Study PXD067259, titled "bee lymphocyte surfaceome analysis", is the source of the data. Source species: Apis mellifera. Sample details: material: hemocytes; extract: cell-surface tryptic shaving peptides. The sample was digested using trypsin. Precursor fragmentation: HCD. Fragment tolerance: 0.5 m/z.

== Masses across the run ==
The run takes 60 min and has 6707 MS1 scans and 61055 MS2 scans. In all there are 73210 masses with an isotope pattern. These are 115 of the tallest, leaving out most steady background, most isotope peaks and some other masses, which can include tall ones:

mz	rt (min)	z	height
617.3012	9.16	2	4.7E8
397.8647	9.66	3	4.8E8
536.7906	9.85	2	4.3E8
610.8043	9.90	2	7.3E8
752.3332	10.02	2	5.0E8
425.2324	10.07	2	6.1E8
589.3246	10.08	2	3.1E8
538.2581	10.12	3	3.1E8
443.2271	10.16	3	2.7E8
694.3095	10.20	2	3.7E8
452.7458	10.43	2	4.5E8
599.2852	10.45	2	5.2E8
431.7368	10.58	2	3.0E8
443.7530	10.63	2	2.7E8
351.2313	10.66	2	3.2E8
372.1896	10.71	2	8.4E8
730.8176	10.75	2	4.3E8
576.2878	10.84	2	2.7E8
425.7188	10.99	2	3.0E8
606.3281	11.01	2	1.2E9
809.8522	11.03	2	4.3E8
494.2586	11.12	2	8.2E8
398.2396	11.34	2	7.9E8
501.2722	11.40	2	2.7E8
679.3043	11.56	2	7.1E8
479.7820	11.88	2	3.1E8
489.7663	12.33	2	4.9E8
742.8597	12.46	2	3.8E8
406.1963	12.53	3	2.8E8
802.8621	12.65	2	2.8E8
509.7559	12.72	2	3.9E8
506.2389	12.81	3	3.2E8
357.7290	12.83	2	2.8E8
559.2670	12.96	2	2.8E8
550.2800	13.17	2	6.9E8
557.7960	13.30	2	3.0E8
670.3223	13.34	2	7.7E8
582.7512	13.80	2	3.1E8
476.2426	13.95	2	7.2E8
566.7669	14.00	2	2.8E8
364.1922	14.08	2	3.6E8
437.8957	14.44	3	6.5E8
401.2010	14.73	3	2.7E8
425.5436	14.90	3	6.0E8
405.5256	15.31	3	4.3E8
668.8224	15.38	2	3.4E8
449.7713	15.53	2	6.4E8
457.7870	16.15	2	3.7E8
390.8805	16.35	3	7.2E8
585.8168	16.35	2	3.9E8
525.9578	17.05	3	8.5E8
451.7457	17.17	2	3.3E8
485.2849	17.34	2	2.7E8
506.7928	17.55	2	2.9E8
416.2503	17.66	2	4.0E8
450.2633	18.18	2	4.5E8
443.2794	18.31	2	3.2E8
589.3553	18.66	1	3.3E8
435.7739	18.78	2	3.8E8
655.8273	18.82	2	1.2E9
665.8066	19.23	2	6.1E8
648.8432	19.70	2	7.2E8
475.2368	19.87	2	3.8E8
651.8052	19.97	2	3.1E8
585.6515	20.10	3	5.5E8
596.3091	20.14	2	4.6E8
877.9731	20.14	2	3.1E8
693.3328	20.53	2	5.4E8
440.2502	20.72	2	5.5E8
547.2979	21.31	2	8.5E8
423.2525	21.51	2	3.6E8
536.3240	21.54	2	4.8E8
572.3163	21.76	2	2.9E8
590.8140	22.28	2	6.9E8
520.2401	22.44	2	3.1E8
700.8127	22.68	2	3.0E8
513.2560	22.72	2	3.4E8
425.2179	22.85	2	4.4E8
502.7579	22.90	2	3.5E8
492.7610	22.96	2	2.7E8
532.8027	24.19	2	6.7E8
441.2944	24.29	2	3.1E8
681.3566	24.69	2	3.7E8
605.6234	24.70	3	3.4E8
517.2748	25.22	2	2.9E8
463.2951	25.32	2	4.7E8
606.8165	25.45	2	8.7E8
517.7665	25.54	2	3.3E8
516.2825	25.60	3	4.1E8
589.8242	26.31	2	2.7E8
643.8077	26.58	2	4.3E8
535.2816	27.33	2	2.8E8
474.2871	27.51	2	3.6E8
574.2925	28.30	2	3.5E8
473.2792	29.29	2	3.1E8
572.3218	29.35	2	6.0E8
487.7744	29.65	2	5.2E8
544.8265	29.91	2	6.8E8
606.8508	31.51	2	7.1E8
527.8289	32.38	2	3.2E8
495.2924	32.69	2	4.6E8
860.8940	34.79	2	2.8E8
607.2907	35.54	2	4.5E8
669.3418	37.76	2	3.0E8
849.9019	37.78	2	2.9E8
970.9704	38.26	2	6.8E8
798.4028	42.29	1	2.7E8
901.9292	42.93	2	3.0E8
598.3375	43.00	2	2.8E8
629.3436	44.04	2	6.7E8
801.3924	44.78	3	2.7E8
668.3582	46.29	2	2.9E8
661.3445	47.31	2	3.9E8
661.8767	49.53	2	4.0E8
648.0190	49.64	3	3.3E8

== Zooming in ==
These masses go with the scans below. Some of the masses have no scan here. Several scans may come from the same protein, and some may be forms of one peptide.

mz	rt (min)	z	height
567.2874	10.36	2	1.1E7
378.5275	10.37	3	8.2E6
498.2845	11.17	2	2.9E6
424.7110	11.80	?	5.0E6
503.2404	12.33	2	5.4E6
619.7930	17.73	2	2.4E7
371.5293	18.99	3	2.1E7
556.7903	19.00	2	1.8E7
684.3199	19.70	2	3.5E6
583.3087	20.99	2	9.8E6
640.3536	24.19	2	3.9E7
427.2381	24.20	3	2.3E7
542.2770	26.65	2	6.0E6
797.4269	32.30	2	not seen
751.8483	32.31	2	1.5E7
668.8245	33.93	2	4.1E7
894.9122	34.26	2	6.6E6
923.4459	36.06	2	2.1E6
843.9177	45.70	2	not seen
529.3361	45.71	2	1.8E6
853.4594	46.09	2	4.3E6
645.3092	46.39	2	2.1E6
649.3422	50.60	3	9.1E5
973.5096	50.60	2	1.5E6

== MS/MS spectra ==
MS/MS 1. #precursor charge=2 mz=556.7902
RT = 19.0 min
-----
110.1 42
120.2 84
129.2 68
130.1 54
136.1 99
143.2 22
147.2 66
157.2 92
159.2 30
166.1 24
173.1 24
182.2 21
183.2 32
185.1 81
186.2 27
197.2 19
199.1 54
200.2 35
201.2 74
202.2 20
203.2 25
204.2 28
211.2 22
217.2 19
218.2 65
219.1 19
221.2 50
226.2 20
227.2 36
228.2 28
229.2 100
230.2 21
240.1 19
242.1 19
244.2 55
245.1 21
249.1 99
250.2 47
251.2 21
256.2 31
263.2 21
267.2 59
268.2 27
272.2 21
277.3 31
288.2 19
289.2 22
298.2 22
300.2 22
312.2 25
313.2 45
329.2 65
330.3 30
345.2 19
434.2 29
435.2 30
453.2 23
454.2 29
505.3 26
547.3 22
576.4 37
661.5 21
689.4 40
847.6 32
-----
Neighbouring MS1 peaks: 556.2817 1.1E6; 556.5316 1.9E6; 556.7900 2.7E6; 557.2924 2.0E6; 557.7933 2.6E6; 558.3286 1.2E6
Match: EHWILSEAK
P(correct): 99%
From: Calnexin isoform X2 (552528, A0A7M7GLQ3)
Identified fragments: {"imm. H": 110.1, "y1-H2O": 129.2, "y1": 147.2, "imm. W": 159.2, "y2": 218.2, "b2-H2O": 249.1, "b2": 267.2, "y4": 434.2, "b3-H2O": 435.2, "b3": 453.2, "y5": 547.3, "b5-H2O": 661.5}

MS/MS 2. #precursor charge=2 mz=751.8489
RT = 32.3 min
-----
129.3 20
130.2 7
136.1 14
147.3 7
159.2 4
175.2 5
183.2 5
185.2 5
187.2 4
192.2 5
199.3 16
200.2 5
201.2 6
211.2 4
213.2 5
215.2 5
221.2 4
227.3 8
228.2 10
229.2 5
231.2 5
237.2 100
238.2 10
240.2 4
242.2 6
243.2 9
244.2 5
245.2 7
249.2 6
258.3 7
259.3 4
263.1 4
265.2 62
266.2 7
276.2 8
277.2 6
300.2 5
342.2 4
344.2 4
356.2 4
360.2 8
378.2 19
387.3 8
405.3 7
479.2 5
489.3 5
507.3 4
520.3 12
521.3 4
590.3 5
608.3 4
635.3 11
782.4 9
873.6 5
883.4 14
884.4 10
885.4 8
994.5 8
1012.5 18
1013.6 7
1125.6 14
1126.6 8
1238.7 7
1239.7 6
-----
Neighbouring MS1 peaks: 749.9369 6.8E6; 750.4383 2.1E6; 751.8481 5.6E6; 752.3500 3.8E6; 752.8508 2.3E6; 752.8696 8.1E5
Match: TYLIETFDDEEK
P(correct): 99%
From: Calnexin isoform X2 (552528, A0A7M7GLQ3)
Identified fragments: {"y1-H2O": 129.3, "imm. Y": 136.1, "y1": 147.3, "a2": 237.2, "y2-H2O": 258.3, "b2": 265.2, "y2": 276.2, "b3-H2O": 360.2, "b3": 378.2, "y3-H2O": 387.3, "y3": 405.3, "y4": 520.3, "y4 13C": 521.3, "y5": 635.3, "y6": 782.4, "y7": 883.4, "y7 13C": 884.4, "y8-H2O": 994.5, "y8": 1012.5, "y8 13C": 1013.6, "y9": 1125.6, "y9 13C": 1126.6, "y10": 1238.7, "y10 13C": 1239.7}

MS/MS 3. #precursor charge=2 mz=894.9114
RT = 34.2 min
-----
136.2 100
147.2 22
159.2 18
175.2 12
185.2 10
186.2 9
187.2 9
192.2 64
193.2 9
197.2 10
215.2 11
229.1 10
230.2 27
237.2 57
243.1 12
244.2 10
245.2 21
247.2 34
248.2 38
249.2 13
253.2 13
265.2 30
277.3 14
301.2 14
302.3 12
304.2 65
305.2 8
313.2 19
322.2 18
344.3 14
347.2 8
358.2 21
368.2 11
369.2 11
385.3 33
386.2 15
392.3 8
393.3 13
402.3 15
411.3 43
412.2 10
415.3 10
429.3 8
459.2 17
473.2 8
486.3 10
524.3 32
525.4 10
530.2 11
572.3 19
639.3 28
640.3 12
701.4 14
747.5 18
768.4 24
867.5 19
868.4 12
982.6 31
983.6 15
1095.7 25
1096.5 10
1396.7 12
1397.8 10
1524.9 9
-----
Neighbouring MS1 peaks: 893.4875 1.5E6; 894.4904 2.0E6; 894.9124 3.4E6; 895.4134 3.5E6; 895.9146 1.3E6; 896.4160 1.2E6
Match: YTGAGDELDVEDLYTK
P(correct): 99%
From: 26S proteasome regulatory subunit 6B (LOC410026, A0A7M7GBG3)
Identified fragments: {"y1": 147.2, "y2-H2O": 230.2, "a2": 237.2, "b2-H2O": 247.2, "y2": 248.2, "b2": 265.2, "b3-H2O": 304.2, "b3": 322.2, "b4": 393.3, "y3": 411.3, "y3 13C": 412.2, "y4": 524.3, "y4 13C": 525.4, "y5": 639.3, "y5 13C": 640.3, "y6": 768.4, "y7": 867.5, "y7 13C": 868.4, "y8": 982.6, "y8 13C": 983.6, "y9": 1095.7, "y9 13C": 1096.5, "y12": 1396.7, "y12 13C": 1397.8, "y14": 1524.9}

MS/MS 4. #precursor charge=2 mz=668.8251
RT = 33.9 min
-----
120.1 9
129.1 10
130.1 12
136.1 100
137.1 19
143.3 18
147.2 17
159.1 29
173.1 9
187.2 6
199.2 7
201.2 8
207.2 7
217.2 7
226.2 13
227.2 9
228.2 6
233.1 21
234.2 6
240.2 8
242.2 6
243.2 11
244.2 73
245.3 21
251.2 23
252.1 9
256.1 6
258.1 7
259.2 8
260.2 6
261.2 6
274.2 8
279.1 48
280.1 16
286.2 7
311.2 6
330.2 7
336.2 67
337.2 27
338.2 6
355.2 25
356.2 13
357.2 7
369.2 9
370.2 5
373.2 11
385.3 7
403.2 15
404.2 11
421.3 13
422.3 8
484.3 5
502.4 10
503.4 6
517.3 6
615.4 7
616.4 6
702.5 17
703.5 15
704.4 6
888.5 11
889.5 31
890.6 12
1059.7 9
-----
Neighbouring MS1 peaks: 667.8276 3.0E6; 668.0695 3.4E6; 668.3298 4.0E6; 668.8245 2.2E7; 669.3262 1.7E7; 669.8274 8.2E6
Match: YDGIWSIEEPK
P(correct): 99%
From: Calnexin isoform X2 (552528, A0A7M7GLQ3)
Identified fragments: {"y1-H2O": 129.1, "y1-NH3": 130.1, "y1": 147.2, "imm. W": 159.1, "y2-H2O": 226.2, "y2": 244.2, "a2": 251.2, "b2-H2O": 261.2, "b2": 279.1, "b3": 336.2, "y3-H2O": 355.2, "y3": 373.2, "a4": 421.3, "y4-H2O": 484.3, "y4": 502.4, "y5": 615.4, "y6": 702.5, "y7": 888.5}

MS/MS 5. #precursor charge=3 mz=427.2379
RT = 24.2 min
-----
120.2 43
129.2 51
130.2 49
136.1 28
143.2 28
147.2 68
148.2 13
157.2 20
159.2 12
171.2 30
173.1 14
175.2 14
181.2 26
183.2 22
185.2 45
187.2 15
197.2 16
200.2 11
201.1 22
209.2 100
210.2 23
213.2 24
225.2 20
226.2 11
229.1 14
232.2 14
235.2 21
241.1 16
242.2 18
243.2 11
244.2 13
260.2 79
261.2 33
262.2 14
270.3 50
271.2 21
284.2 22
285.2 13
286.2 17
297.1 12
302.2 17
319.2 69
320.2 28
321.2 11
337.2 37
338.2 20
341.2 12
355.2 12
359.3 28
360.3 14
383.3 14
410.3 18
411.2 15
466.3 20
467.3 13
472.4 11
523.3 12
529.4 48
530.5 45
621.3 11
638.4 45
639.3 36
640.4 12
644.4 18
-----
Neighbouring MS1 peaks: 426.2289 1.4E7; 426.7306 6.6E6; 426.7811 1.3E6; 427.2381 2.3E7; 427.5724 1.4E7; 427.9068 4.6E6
Match: HAQEGDLGLVLK
P(correct): 99%
From: Calnexin isoform X2 (552528, A0A7M7GLQ3)
Identified fragments: {"y1-H2O": 129.2, "y1": 147.2, "a2": 181.2, "b2": 209.2, "y2-H2O": 242.2, "y2": 260.2, "b3": 337.2, "y3": 359.3, "b4": 466.3, "y4": 472.4, "b5": 523.3, "y5": 529.4, "b6": 638.4}

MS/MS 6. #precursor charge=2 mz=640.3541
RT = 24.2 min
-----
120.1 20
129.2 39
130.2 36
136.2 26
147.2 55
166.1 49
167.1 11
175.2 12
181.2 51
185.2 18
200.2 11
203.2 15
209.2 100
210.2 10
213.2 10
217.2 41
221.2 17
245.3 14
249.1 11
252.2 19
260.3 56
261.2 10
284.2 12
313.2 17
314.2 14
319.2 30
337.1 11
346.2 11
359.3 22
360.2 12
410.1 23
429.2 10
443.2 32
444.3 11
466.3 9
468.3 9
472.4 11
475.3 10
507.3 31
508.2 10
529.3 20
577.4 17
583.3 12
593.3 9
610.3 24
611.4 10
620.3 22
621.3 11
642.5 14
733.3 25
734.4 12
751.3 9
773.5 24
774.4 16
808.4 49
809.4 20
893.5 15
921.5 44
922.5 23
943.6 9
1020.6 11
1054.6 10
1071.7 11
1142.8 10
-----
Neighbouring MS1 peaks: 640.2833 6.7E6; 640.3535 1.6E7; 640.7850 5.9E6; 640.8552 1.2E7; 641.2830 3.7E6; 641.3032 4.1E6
Same neutral mass as scan 5, at another charge and at about the same time. Recurring here: scan 5's b2, b3, b4, y1, y2, y3, y4 and y5.
Match: HAQEGDLGLVLK
P(correct): 99%
From: Calnexin isoform X2 (552528, A0A7M7GLQ3)
Identified fragments: {"y1-H2O": 129.2, "y1": 147.2, "a2": 181.2, "b2": 209.2, "y2": 260.3, "b3-H2O": 319.2, "b3": 337.1, "y3": 359.3, "b4": 466.3, "y4": 472.4, "y5": 529.3, "a6": 610.3, "b6-H2O": 620.3, "y6": 642.5, "b7-H2O": 733.3, "b7-H2O 13C": 734.4, "b7": 751.3, "b8": 808.4, "b8 13C": 809.4, "a9": 893.5, "b9": 921.5, "b9 13C": 922.5, "y9": 943.6, "b10": 1020.6, "y10-NH3": 1054.6, "y10": 1071.7, "y11": 1142.8}

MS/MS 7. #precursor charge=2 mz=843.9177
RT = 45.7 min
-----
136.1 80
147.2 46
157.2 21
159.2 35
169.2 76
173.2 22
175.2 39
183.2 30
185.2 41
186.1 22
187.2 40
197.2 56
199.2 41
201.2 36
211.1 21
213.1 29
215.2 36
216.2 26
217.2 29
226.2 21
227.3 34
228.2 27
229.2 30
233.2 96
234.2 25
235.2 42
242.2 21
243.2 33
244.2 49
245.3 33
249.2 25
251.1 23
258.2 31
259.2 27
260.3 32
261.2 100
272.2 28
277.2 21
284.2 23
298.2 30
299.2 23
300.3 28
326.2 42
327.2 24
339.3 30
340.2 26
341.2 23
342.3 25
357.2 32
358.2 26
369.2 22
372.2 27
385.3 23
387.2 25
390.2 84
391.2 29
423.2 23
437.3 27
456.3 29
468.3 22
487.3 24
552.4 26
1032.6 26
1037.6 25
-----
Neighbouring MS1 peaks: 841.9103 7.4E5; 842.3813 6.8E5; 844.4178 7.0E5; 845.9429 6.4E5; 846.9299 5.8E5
Match: M(+15.99)LEFLEVQEEYIK
P(correct): 99%
From: 26S proteasome regulatory subunit 6B (LOC410026, A0A7M7GBG3)
Identified fragments: {"imm. Y": 136.1, "y1": 147.2, "a2": 233.2, "y2-H2O": 242.2, "b2-H2O": 243.2, "y2": 260.3, "b2": 261.2, "b3-H2O": 372.2, "b3": 390.2, "b3 13C": 391.2, "y3": 423.2, "y4": 552.4, "y8": 1037.6}

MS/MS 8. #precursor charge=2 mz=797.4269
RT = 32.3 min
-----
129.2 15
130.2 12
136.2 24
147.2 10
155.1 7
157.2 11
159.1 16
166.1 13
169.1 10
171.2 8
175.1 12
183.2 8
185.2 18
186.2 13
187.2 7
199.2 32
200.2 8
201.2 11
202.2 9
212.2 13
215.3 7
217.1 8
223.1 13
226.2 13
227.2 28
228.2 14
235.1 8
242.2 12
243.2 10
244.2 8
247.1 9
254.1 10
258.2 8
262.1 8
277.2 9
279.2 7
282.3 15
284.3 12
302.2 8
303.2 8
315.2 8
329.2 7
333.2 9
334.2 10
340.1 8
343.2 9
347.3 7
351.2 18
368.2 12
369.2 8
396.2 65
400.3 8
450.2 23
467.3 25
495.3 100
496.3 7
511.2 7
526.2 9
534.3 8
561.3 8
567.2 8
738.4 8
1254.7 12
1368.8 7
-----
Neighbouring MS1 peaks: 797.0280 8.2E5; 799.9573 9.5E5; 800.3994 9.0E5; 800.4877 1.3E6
Match: ILINSEGEIVSTYR
P(correct): 50%
Could also be: WFVM(+15.99)QNTSKLVPK - 20%
From: Nitrilase and fragile histidine triad fusion protein NitFhit isoform X1 (413852, A0A7M7TFJ0), if the peptide is right
Identified fragments (top candidate): {"imm. Y": 136.2, "y1-H2O": 157.2, "y1": 175.1, "a2": 199.2, "b2": 227.2, "b3": 340.1, "y4": 526.2, "y6": 738.4, "y11": 1254.7}

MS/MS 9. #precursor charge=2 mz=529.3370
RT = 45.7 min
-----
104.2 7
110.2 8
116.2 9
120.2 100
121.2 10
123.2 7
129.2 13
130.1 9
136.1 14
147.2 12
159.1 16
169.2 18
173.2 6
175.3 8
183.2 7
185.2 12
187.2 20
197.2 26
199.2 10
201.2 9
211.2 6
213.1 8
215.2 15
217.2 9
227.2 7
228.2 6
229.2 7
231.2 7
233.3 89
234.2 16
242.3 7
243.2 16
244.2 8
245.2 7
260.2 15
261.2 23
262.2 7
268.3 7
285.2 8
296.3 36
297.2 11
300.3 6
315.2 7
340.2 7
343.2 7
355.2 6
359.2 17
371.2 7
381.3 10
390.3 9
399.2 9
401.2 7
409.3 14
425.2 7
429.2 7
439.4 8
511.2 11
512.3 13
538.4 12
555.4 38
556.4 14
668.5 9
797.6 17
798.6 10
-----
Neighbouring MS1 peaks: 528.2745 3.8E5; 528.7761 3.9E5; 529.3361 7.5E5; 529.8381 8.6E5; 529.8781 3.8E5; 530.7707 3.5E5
Match: FIEIPVVIK
P(correct): 99%
From: Eukaryotic translation initiation factor 3 subunit H (Eif3h, A0A7M6UEB4)
Identified fragments: {"y1-H2O": 129.2, "y1": 147.2, "a2": 233.3, "y2-H2O": 242.3, "b2-H2O": 243.2, "y2": 260.2, "b2": 261.2, "y3": 359.2, "b3": 390.3, "y5-NH3": 538.4, "y5": 555.4, "y5 13C": 556.4, "y6": 668.5, "y7": 797.6}

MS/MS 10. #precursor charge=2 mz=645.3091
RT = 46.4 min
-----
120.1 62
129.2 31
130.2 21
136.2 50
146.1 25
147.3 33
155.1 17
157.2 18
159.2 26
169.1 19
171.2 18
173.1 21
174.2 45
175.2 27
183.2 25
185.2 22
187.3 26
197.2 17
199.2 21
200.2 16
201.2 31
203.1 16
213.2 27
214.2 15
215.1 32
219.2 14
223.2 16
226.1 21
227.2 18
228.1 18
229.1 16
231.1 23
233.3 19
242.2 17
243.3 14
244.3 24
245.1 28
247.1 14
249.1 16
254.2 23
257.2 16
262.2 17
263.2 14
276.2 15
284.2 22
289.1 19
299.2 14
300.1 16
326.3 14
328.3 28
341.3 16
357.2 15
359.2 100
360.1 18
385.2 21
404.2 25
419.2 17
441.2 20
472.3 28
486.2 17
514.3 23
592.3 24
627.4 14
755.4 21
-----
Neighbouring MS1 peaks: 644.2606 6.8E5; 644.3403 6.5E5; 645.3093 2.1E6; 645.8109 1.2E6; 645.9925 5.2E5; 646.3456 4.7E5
Match: (+42.01)-MDDMGIILPDK
P(correct): 99%
From: 26S proteasome regulatory subunit 6B (LOC410026, A0A7M7GBG3)
Identified fragments: {"y1-H2O": 129.2, "a1": 146.1, "y1": 147.3, "b1": 174.2, "y2-H2O": 244.3, "y2": 262.2, "b2": 289.1, "y3": 359.2, "y3 13C": 360.1, "b3": 404.2, "y4": 472.3, "b5": 592.3}

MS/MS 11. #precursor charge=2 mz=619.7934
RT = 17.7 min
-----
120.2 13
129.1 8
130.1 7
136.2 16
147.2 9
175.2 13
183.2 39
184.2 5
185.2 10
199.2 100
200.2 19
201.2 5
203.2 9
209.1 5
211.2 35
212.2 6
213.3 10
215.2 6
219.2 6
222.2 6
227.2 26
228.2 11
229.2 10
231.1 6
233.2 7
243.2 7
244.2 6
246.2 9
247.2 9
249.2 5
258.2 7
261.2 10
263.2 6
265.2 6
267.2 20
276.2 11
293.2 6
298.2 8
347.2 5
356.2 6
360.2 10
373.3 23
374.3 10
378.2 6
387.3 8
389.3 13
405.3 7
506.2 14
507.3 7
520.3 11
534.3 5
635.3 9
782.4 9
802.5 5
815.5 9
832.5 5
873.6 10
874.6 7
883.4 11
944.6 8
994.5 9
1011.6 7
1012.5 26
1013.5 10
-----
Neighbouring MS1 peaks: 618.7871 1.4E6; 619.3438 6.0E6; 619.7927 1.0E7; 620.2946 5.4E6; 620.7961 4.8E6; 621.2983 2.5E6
Against scan 2, this peptide measures about 264.11 Da lighter. Shared peaks include that scan's y1, y2, y3, y4, y5, y6, y7 and y8.
Match: LIETFDDEEK
P(correct): 99%
From: Calnexin isoform X2 (552528, A0A7M7GLQ3)
Identified fragments: {"imm. F": 120.2, "y1-H2O": 129.1, "y1": 147.2, "a2": 199.2, "b2-H2O": 209.1, "b2": 227.2, "y2-H2O": 258.2, "y2": 276.2, "b3": 356.2, "y3-H2O": 387.3, "y3": 405.3, "y4": 520.3, "y5": 635.3, "y6": 782.4, "y7": 883.4, "y8": 1012.5, "y8 13C": 1013.5}

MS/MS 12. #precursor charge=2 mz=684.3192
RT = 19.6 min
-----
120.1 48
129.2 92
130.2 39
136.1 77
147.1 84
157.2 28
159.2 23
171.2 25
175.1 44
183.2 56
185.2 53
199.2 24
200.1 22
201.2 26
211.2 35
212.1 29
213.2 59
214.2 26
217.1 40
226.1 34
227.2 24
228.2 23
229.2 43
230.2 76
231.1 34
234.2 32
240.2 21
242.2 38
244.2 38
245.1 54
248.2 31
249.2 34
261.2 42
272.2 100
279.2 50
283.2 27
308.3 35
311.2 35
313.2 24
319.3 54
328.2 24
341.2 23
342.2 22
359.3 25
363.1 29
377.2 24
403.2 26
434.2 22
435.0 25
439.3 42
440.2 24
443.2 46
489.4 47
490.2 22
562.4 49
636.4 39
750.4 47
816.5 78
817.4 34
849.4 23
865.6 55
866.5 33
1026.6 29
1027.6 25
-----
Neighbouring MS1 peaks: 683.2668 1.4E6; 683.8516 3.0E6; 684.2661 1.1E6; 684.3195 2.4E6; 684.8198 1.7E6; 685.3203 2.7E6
Match: DEPPLPDDDINK
P(correct): 99%
From: Eukaryotic translation initiation factor 3 subunit H (Eif3h, A0A7M6UEB4)
Identified fragments: {"y1": 147.1, "a2": 217.1, "b2": 245.1, "y2": 261.2, "b3": 342.2, "b4": 439.3, "y4": 489.4, "y10++": 562.4, "y7": 816.5, "y7 13C": 817.4, "y9": 1026.6}

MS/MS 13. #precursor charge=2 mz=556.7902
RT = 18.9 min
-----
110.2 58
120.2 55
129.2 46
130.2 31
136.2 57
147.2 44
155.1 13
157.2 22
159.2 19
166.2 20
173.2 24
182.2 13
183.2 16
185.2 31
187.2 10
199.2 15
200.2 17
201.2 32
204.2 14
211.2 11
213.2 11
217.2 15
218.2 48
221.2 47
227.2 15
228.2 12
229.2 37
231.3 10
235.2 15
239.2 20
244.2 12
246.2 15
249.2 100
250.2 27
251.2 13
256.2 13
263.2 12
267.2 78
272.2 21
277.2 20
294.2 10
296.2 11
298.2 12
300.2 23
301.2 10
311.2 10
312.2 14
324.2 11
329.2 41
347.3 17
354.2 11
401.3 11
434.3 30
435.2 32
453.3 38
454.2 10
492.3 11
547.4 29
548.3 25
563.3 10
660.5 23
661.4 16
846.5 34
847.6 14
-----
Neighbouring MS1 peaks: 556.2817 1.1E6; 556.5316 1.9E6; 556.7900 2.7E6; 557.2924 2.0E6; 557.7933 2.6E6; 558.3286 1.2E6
Same precursor as scan 1 and at about the same time. Recurring here: scan 1's b2, b3, y1, y2, y4 and y5.
Match: EHWILSEAK
P(correct): 99%
From: Calnexin isoform X2 (552528, A0A7M7GLQ3)
Identified fragments: {"imm. H": 110.2, "y1-H2O": 129.2, "y1": 147.2, "imm. W": 159.2, "y2-H2O": 200.2, "y2": 218.2, "a2": 239.2, "b2-H2O": 249.2, "b2": 267.2, "y3": 347.3, "y4": 434.3, "b3-H2O": 435.2, "b3": 453.3, "b3 13C": 454.2, "y5": 547.4, "y6": 660.5, "y7": 846.5, "y7 13C": 847.6}

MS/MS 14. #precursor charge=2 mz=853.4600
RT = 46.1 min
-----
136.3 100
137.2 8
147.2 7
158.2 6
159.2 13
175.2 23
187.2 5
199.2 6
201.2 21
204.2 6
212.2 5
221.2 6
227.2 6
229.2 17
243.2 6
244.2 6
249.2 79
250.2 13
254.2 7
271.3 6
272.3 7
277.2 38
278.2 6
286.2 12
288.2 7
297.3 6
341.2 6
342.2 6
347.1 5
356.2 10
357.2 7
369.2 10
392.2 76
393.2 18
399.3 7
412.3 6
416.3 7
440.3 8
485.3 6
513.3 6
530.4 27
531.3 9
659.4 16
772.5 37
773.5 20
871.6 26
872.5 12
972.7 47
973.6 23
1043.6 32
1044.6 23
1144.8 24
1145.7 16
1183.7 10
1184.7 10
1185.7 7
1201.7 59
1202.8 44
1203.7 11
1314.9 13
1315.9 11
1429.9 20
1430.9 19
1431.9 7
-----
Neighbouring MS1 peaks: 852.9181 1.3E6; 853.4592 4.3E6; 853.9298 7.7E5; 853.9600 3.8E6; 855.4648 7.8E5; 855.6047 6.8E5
Match: YLDLGTATVLENQLR
P(correct): 99%
From: Eukaryotic translation initiation factor 3 subunit H (Eif3h, A0A7M6UEB4)
Identified fragments: {"y1-NH3": 158.2, "y1": 175.2, "a2": 249.2, "y2-NH3": 271.3, "b2": 277.2, "y2": 288.2, "b3": 392.2, "b3 13C": 393.2, "y3-NH3": 399.3, "y3": 416.3, "y4-NH3": 513.3, "y4": 530.4, "y4 13C": 531.3, "y5": 659.4, "y6": 772.5, "y6 13C": 773.5, "y7": 871.6, "y7 13C": 872.5, "y8": 972.7, "y8 13C": 973.6, "y9": 1043.6, "y9 13C": 1044.6, "y10": 1144.8, "y10 13C": 1145.7, "y11-H2O": 1183.7, "y11-NH3": 1184.7, "y11-NH3 13C": 1185.7, "y11": 1201.7, "y11 13C": 1202.8, "y12": 1314.9, "y12 13C": 1315.9, "y13": 1429.9, "y13 13C": 1430.9}

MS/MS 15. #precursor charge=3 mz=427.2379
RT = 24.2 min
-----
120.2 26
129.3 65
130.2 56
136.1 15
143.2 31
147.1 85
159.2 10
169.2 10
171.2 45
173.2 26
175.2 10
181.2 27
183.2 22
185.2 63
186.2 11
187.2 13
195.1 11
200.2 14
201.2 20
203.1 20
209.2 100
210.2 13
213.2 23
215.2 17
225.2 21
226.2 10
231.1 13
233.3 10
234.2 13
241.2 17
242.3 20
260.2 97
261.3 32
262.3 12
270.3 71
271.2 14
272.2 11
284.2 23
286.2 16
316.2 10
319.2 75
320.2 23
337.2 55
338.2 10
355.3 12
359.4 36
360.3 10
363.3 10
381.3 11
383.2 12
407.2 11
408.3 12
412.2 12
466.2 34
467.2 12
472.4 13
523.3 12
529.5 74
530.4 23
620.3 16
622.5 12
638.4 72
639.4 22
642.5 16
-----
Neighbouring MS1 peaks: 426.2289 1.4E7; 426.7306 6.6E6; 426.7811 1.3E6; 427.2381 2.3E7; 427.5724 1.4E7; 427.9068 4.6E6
The same precursor as scan 5 and at about the same time. Shared peaks include scan 5's b4, b5, b6, y1, y2, y3, y4 and y5.
Match: HAQEGDLGLVLK
P(correct): 99%
From: Calnexin isoform X2 (552528, A0A7M7GLQ3)
Identified fragments: {"y1-H2O": 129.3, "y1": 147.1, "b3++": 169.2, "a2": 181.2, "b2": 209.2, "y2-H2O": 242.3, "y2": 260.2, "b3": 337.2, "y3": 359.4, "y3 13C": 360.3, "b4": 466.2, "b4 13C": 467.2, "y4": 472.4, "b5": 523.3, "y5": 529.5, "y5 13C": 530.4, "b6-H2O": 620.3, "b6": 638.4, "b6 13C": 639.4, "y6": 642.5}

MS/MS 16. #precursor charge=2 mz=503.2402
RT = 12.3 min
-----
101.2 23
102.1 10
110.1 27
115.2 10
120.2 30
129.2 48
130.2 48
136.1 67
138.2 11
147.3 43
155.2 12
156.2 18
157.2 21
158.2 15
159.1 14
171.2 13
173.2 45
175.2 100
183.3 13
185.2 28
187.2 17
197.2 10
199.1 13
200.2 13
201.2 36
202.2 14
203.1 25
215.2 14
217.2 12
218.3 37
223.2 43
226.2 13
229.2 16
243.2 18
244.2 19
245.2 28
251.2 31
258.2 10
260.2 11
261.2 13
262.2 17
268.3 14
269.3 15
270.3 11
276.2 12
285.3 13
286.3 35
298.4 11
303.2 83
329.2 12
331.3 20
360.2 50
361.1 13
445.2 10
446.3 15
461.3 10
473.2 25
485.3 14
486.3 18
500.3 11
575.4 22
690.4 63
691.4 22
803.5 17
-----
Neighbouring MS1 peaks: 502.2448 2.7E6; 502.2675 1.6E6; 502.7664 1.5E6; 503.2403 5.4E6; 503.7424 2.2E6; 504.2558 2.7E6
Match: DSIDEDIAK
P(correct): 99%
From: Calnexin isoform X2 (552528, A0A7M7GLQ3)
Identified fragments: {"y1-H2O": 129.2, "y1-NH3": 130.2, "y1": 147.3, "a2": 175.2, "b2-H2O": 185.2, "y2-H2O": 200.2, "y2-NH3": 201.2, "b2": 203.1, "y2": 218.3, "y3": 331.3, "y4": 446.3, "y5": 575.4, "y6": 690.4, "y6 13C": 691.4, "y7": 803.5}

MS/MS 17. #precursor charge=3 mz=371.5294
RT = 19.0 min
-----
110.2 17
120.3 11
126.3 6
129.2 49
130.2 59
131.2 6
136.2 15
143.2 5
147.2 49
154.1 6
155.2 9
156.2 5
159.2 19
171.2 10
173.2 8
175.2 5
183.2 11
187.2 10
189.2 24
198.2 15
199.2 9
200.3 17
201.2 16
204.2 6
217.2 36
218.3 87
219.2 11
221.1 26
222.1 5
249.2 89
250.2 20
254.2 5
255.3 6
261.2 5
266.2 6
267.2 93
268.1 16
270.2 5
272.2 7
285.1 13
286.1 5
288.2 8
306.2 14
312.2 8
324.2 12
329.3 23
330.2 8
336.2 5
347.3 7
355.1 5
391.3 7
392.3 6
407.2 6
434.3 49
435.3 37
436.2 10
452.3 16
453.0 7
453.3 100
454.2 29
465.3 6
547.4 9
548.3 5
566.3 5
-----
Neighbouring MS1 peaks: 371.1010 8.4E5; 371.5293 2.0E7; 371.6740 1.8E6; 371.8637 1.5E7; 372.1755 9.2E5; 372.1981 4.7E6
Same neutral mass as scan 1, at another charge and at about the same time. Shared peaks include that scan's b2, b3, y1, y2, y4 and y5.
Match: EHWILSEAK
P(correct): 99%
From: Calnexin isoform X2 (552528, A0A7M7GLQ3)
Identified fragments: {"imm. H": 110.2, "y1-H2O": 129.2, "y1-NH3": 130.2, "y1": 147.2, "imm. W": 159.2, "y2-H2O": 200.3, "y2": 218.3, "b2-H2O": 249.2, "b2": 267.2, "y3-H2O": 329.3, "y3": 347.3, "y4": 434.3, "b3": 453.3, "b3 13C": 454.2, "y5": 547.4, "b4": 566.3}

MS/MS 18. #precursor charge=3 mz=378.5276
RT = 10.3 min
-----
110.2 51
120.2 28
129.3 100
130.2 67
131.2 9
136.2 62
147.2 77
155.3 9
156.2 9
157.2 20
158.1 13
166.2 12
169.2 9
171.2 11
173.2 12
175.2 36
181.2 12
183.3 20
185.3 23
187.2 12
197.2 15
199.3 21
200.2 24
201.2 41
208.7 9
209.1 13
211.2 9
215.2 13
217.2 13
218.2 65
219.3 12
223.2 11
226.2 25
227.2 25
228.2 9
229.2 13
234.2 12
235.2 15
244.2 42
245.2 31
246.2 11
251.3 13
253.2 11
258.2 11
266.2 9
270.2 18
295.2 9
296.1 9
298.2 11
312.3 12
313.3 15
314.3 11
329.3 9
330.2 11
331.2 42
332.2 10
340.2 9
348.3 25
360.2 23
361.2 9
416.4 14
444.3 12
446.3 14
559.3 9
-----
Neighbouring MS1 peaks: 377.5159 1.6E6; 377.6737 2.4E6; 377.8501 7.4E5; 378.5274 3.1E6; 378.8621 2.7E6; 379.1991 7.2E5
Compared with scan 16, this peptide measures about 128.10 Da heavier. Shared peaks include that scan's y1, y2 and y4.
Match: KDSIDEDIAK
P(correct): 90%
From: Calnexin isoform X2 (552528, A0A7M7GLQ3)
Identified fragments: {"y1": 147.2, "b3++ or y3++": 166.2, "y2-H2O": 200.2, "y2-NH3": 201.2, "y2": 218.2, "b2-H2O": 226.2, "b2": 244.2, "y3-H2O or b3-H2O": 313.3, "b3 or y3": 331.2, "b4": 444.3, "y4": 446.3, "b5": 559.3}

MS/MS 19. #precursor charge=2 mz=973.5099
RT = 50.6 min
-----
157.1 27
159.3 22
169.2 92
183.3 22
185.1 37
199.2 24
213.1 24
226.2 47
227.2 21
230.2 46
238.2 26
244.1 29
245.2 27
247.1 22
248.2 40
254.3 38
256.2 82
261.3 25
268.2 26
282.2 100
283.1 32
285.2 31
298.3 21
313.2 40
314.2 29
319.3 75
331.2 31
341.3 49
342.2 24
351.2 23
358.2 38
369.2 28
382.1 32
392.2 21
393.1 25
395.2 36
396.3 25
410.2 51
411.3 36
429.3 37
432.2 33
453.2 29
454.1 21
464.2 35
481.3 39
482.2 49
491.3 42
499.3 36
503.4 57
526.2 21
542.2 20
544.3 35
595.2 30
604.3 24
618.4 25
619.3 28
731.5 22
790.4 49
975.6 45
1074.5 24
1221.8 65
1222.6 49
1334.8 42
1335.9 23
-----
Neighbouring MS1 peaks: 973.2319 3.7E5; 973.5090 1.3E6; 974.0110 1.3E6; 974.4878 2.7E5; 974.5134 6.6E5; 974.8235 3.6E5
Match: ENSPAIIFVDEIDAIATK
P(correct): 99%
From: 26S proteasome regulatory subunit 6B (LOC410026, A0A7M7GBG3)
Identified fragments: {"b2-H2O": 226.2, "b2": 244.1, "y2": 248.2, "b3-H2O": 313.2, "y3": 319.3, "b3": 331.2, "b4-H2O": 410.2, "y4": 432.2, "b5-H2O": 481.3, "b5": 499.3, "y5": 503.4, "y6": 618.4, "y7": 731.5, "y9": 975.6, "y10": 1074.5, "y11": 1221.8, "y11 13C": 1222.6, "y12": 1334.8, "y12 13C": 1335.9}

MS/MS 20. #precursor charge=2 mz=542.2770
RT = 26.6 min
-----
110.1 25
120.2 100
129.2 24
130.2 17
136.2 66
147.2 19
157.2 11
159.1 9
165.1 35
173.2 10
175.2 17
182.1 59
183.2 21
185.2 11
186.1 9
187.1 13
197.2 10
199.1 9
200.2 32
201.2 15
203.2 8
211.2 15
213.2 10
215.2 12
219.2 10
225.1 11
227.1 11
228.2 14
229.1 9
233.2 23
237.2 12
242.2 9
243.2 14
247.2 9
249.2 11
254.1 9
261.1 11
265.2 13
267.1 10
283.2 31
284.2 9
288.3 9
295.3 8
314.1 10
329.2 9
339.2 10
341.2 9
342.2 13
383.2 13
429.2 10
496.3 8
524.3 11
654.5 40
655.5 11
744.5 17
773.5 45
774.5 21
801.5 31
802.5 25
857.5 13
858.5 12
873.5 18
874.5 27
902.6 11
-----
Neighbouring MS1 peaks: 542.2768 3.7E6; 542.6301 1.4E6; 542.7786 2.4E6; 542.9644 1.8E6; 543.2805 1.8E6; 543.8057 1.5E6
Match: RPEITGFTY
P(correct): 99%
From: Calnexin isoform X2 (552528, A0A7M7GLQ3)
Identified fragments: {"imm. F": 120.2, "a1": 129.2, "imm. Y": 136.2, "y1": 182.1, "b2-NH3": 237.2, "b2": 254.1, "y2-H2O": 265.2, "y2": 283.2, "b3": 383.2, "b4": 496.3, "b6": 654.5, "b6 13C": 655.5, "b7": 801.5, "b8": 902.6}

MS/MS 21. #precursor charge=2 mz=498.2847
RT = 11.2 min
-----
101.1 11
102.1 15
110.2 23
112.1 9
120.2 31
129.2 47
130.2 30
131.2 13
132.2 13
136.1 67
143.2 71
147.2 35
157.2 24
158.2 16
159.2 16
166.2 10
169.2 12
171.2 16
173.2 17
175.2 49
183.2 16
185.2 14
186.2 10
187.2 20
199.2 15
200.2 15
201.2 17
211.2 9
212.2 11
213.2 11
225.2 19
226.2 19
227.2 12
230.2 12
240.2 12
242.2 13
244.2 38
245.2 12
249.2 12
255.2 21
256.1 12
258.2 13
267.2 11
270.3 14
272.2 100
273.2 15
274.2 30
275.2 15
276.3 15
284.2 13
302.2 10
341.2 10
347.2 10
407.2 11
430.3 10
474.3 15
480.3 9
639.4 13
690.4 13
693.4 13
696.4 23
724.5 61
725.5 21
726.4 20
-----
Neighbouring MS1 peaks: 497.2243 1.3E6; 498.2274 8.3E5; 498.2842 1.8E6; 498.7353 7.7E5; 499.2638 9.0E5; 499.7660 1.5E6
Match: RIPEVEPR
P(correct): 30%
From: Eukaryotic translation initiation factor 3 subunit H (Eif3h, A0A7M6UEB4), if the peptide is right
Identified fragments: {"a1": 129.2, "y1-H2O": 157.2, "y1": 175.2, "a2": 242.2, "b2": 270.3, "y2": 272.2, "b6": 724.5, "b6 13C": 725.5}

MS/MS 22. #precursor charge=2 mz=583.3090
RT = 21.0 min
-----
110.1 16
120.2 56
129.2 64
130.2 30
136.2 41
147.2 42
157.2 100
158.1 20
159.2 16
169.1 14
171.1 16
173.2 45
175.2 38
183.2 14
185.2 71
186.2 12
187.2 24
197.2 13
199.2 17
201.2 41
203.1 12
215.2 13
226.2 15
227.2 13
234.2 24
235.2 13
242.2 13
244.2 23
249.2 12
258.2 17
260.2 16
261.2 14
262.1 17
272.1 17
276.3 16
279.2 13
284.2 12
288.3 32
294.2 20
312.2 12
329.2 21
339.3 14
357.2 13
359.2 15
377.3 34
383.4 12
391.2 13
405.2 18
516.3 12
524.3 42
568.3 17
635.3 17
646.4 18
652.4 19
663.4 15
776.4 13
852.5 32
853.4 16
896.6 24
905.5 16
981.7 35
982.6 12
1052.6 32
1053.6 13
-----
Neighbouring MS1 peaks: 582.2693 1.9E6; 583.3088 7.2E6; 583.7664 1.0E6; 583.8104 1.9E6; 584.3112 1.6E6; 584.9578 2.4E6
Match: IAESLQFTEK
P(correct): 99%
From: UDP-xylose and UDP-N-acetylglucosamine transporter (LOC725569, A0A7M7L1K5)
Identified fragments: {"imm. F": 120.2, "y1-H2O": 129.2, "y1": 147.2, "a2": 157.2, "b2": 185.2, "y2-H2O": 258.2, "y2": 276.3, "y3": 377.3, "y6++ or b4-H2O": 383.4, "y4": 524.3, "y5-NH3": 635.3, "y5": 652.4, "y7": 852.5, "y7 13C": 853.4, "y8": 981.7, "y8 13C": 982.6, "y9": 1052.6, "y9 13C": 1053.6}

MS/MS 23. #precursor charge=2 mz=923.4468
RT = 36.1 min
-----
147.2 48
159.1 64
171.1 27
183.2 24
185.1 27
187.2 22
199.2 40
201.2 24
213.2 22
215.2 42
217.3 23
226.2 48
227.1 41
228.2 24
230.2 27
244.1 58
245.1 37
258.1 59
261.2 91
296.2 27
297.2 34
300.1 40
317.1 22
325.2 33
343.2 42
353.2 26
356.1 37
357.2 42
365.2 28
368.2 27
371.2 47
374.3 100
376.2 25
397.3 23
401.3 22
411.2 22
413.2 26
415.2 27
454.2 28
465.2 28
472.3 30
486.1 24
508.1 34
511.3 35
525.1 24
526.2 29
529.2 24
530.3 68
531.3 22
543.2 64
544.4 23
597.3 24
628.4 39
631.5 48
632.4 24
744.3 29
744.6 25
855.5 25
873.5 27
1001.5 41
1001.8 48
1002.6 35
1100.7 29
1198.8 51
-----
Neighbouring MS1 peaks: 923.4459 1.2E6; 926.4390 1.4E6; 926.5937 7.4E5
Match: EDSNDANVGAELTGVLNK
P(correct): 99%
From: ATP-dependent RNA helicase SUV3 homolog, mitochondrial (LOC551613, A0A7M7R824)
Identified fragments: {"y1": 147.2, "a2": 217.3, "y2": 261.2, "y3": 374.3, "y5": 530.3, "y5 13C": 531.3, "b5-H2O": 543.2, "y6": 631.5, "y7": 744.3, "y8-H2O": 855.5, "y8": 873.5, "y10": 1001.8, "y10 13C": 1002.6, "y11": 1100.7}

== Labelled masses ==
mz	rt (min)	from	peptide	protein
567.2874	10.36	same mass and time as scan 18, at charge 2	KDSIDEDIAK	Calnexin isoform X2 (A0A7M7GLQ3)
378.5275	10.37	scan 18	KDSIDEDIAK	Calnexin isoform X2 (A0A7M7GLQ3)
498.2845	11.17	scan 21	RIPEVEPR (only a guess)	Eif3h, if the peptide is right
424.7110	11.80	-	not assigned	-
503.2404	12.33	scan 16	DSIDEDIAK	Calnexin isoform X2 (A0A7M7GLQ3)
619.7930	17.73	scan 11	LIETFDDEEK	Calnexin isoform X2 (A0A7M7GLQ3)
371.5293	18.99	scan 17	EHWILSEAK	Calnexin isoform X2 (A0A7M7GLQ3)
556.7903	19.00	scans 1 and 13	EHWILSEAK	Calnexin isoform X2 (A0A7M7GLQ3)
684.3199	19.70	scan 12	DEPPLPDDDINK	Eif3h
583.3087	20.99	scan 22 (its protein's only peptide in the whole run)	IAESLQFTEK	UDP-xylose and UDP-N-acetylglucosamine transporter (A0A7M7L1K5) (rests on one peptide)
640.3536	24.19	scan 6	HAQEGDLGLVLK	Calnexin isoform X2 (A0A7M7GLQ3)
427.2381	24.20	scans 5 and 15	HAQEGDLGLVLK	Calnexin isoform X2 (A0A7M7GLQ3)
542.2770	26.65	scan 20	RPEITGFTY	Calnexin isoform X2 (A0A7M7GLQ3)
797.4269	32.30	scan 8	ILINSEGEIVSTYR (only a guess)	Nitrilase and fragile histidine triad fusion protein NitFhit isoform X1 (A0A7M7TFJ0), if the peptide is right
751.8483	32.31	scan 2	TYLIETFDDEEK	Calnexin isoform X2 (A0A7M7GLQ3)
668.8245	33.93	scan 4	YDGIWSIEEPK	Calnexin isoform X2 (A0A7M7GLQ3)
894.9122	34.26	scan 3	YTGAGDELDVEDLYTK	26S proteasome regulatory subunit 6B (A0A7M7GBG3)
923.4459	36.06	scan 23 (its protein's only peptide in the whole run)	EDSNDANVGAELTGVLNK	ATP-dependent RNA helicase SUV3 homolog, mitochondrial (A0A7M7R824) (rests on one peptide)
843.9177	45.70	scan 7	M(+15.99)LEFLEVQEEYIK	26S proteasome regulatory subunit 6B (A0A7M7GBG3)
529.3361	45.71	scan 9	FIEIPVVIK	Eif3h
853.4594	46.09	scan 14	YLDLGTATVLENQLR	Eif3h
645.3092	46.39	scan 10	(+42.01)-MDDMGIILPDK	26S proteasome regulatory subunit 6B (A0A7M7GBG3)
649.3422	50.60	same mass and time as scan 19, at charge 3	ENSPAIIFVDEIDAIATK	26S proteasome regulatory subunit 6B (A0A7M7GBG3)
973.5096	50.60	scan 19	ENSPAIIFVDEIDAIATK	26S proteasome regulatory subunit 6B (A0A7M7GBG3)

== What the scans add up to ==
- Scans 1, 2, 4, 5, 6, 11, 13, 15, 16, 17, 18 and 20: 8 peptides of Calnexin isoform X2 (552528, A0A7M7GLQ3). These scans cover residues 40-58, 61-90 and 92-103 of its 560 residues.
- Scans 3, 7, 10 and 19: 4 peptides of 26S proteasome regulatory subunit 6B (LOC410026, A0A7M7GBG3). These scans cover residues 1-11, 25-40, 47-59 and 253-270 of its 415 residues.
- Scans 9, 12 and 14: 3 peptides of Eukaryotic translation initiation factor 3 subunit H (Eif3h, A0A7M6UEB4). These scans cover residues 177-185, 209-223 and 271-282 of its 336 residues. Scan 21 may belong here too.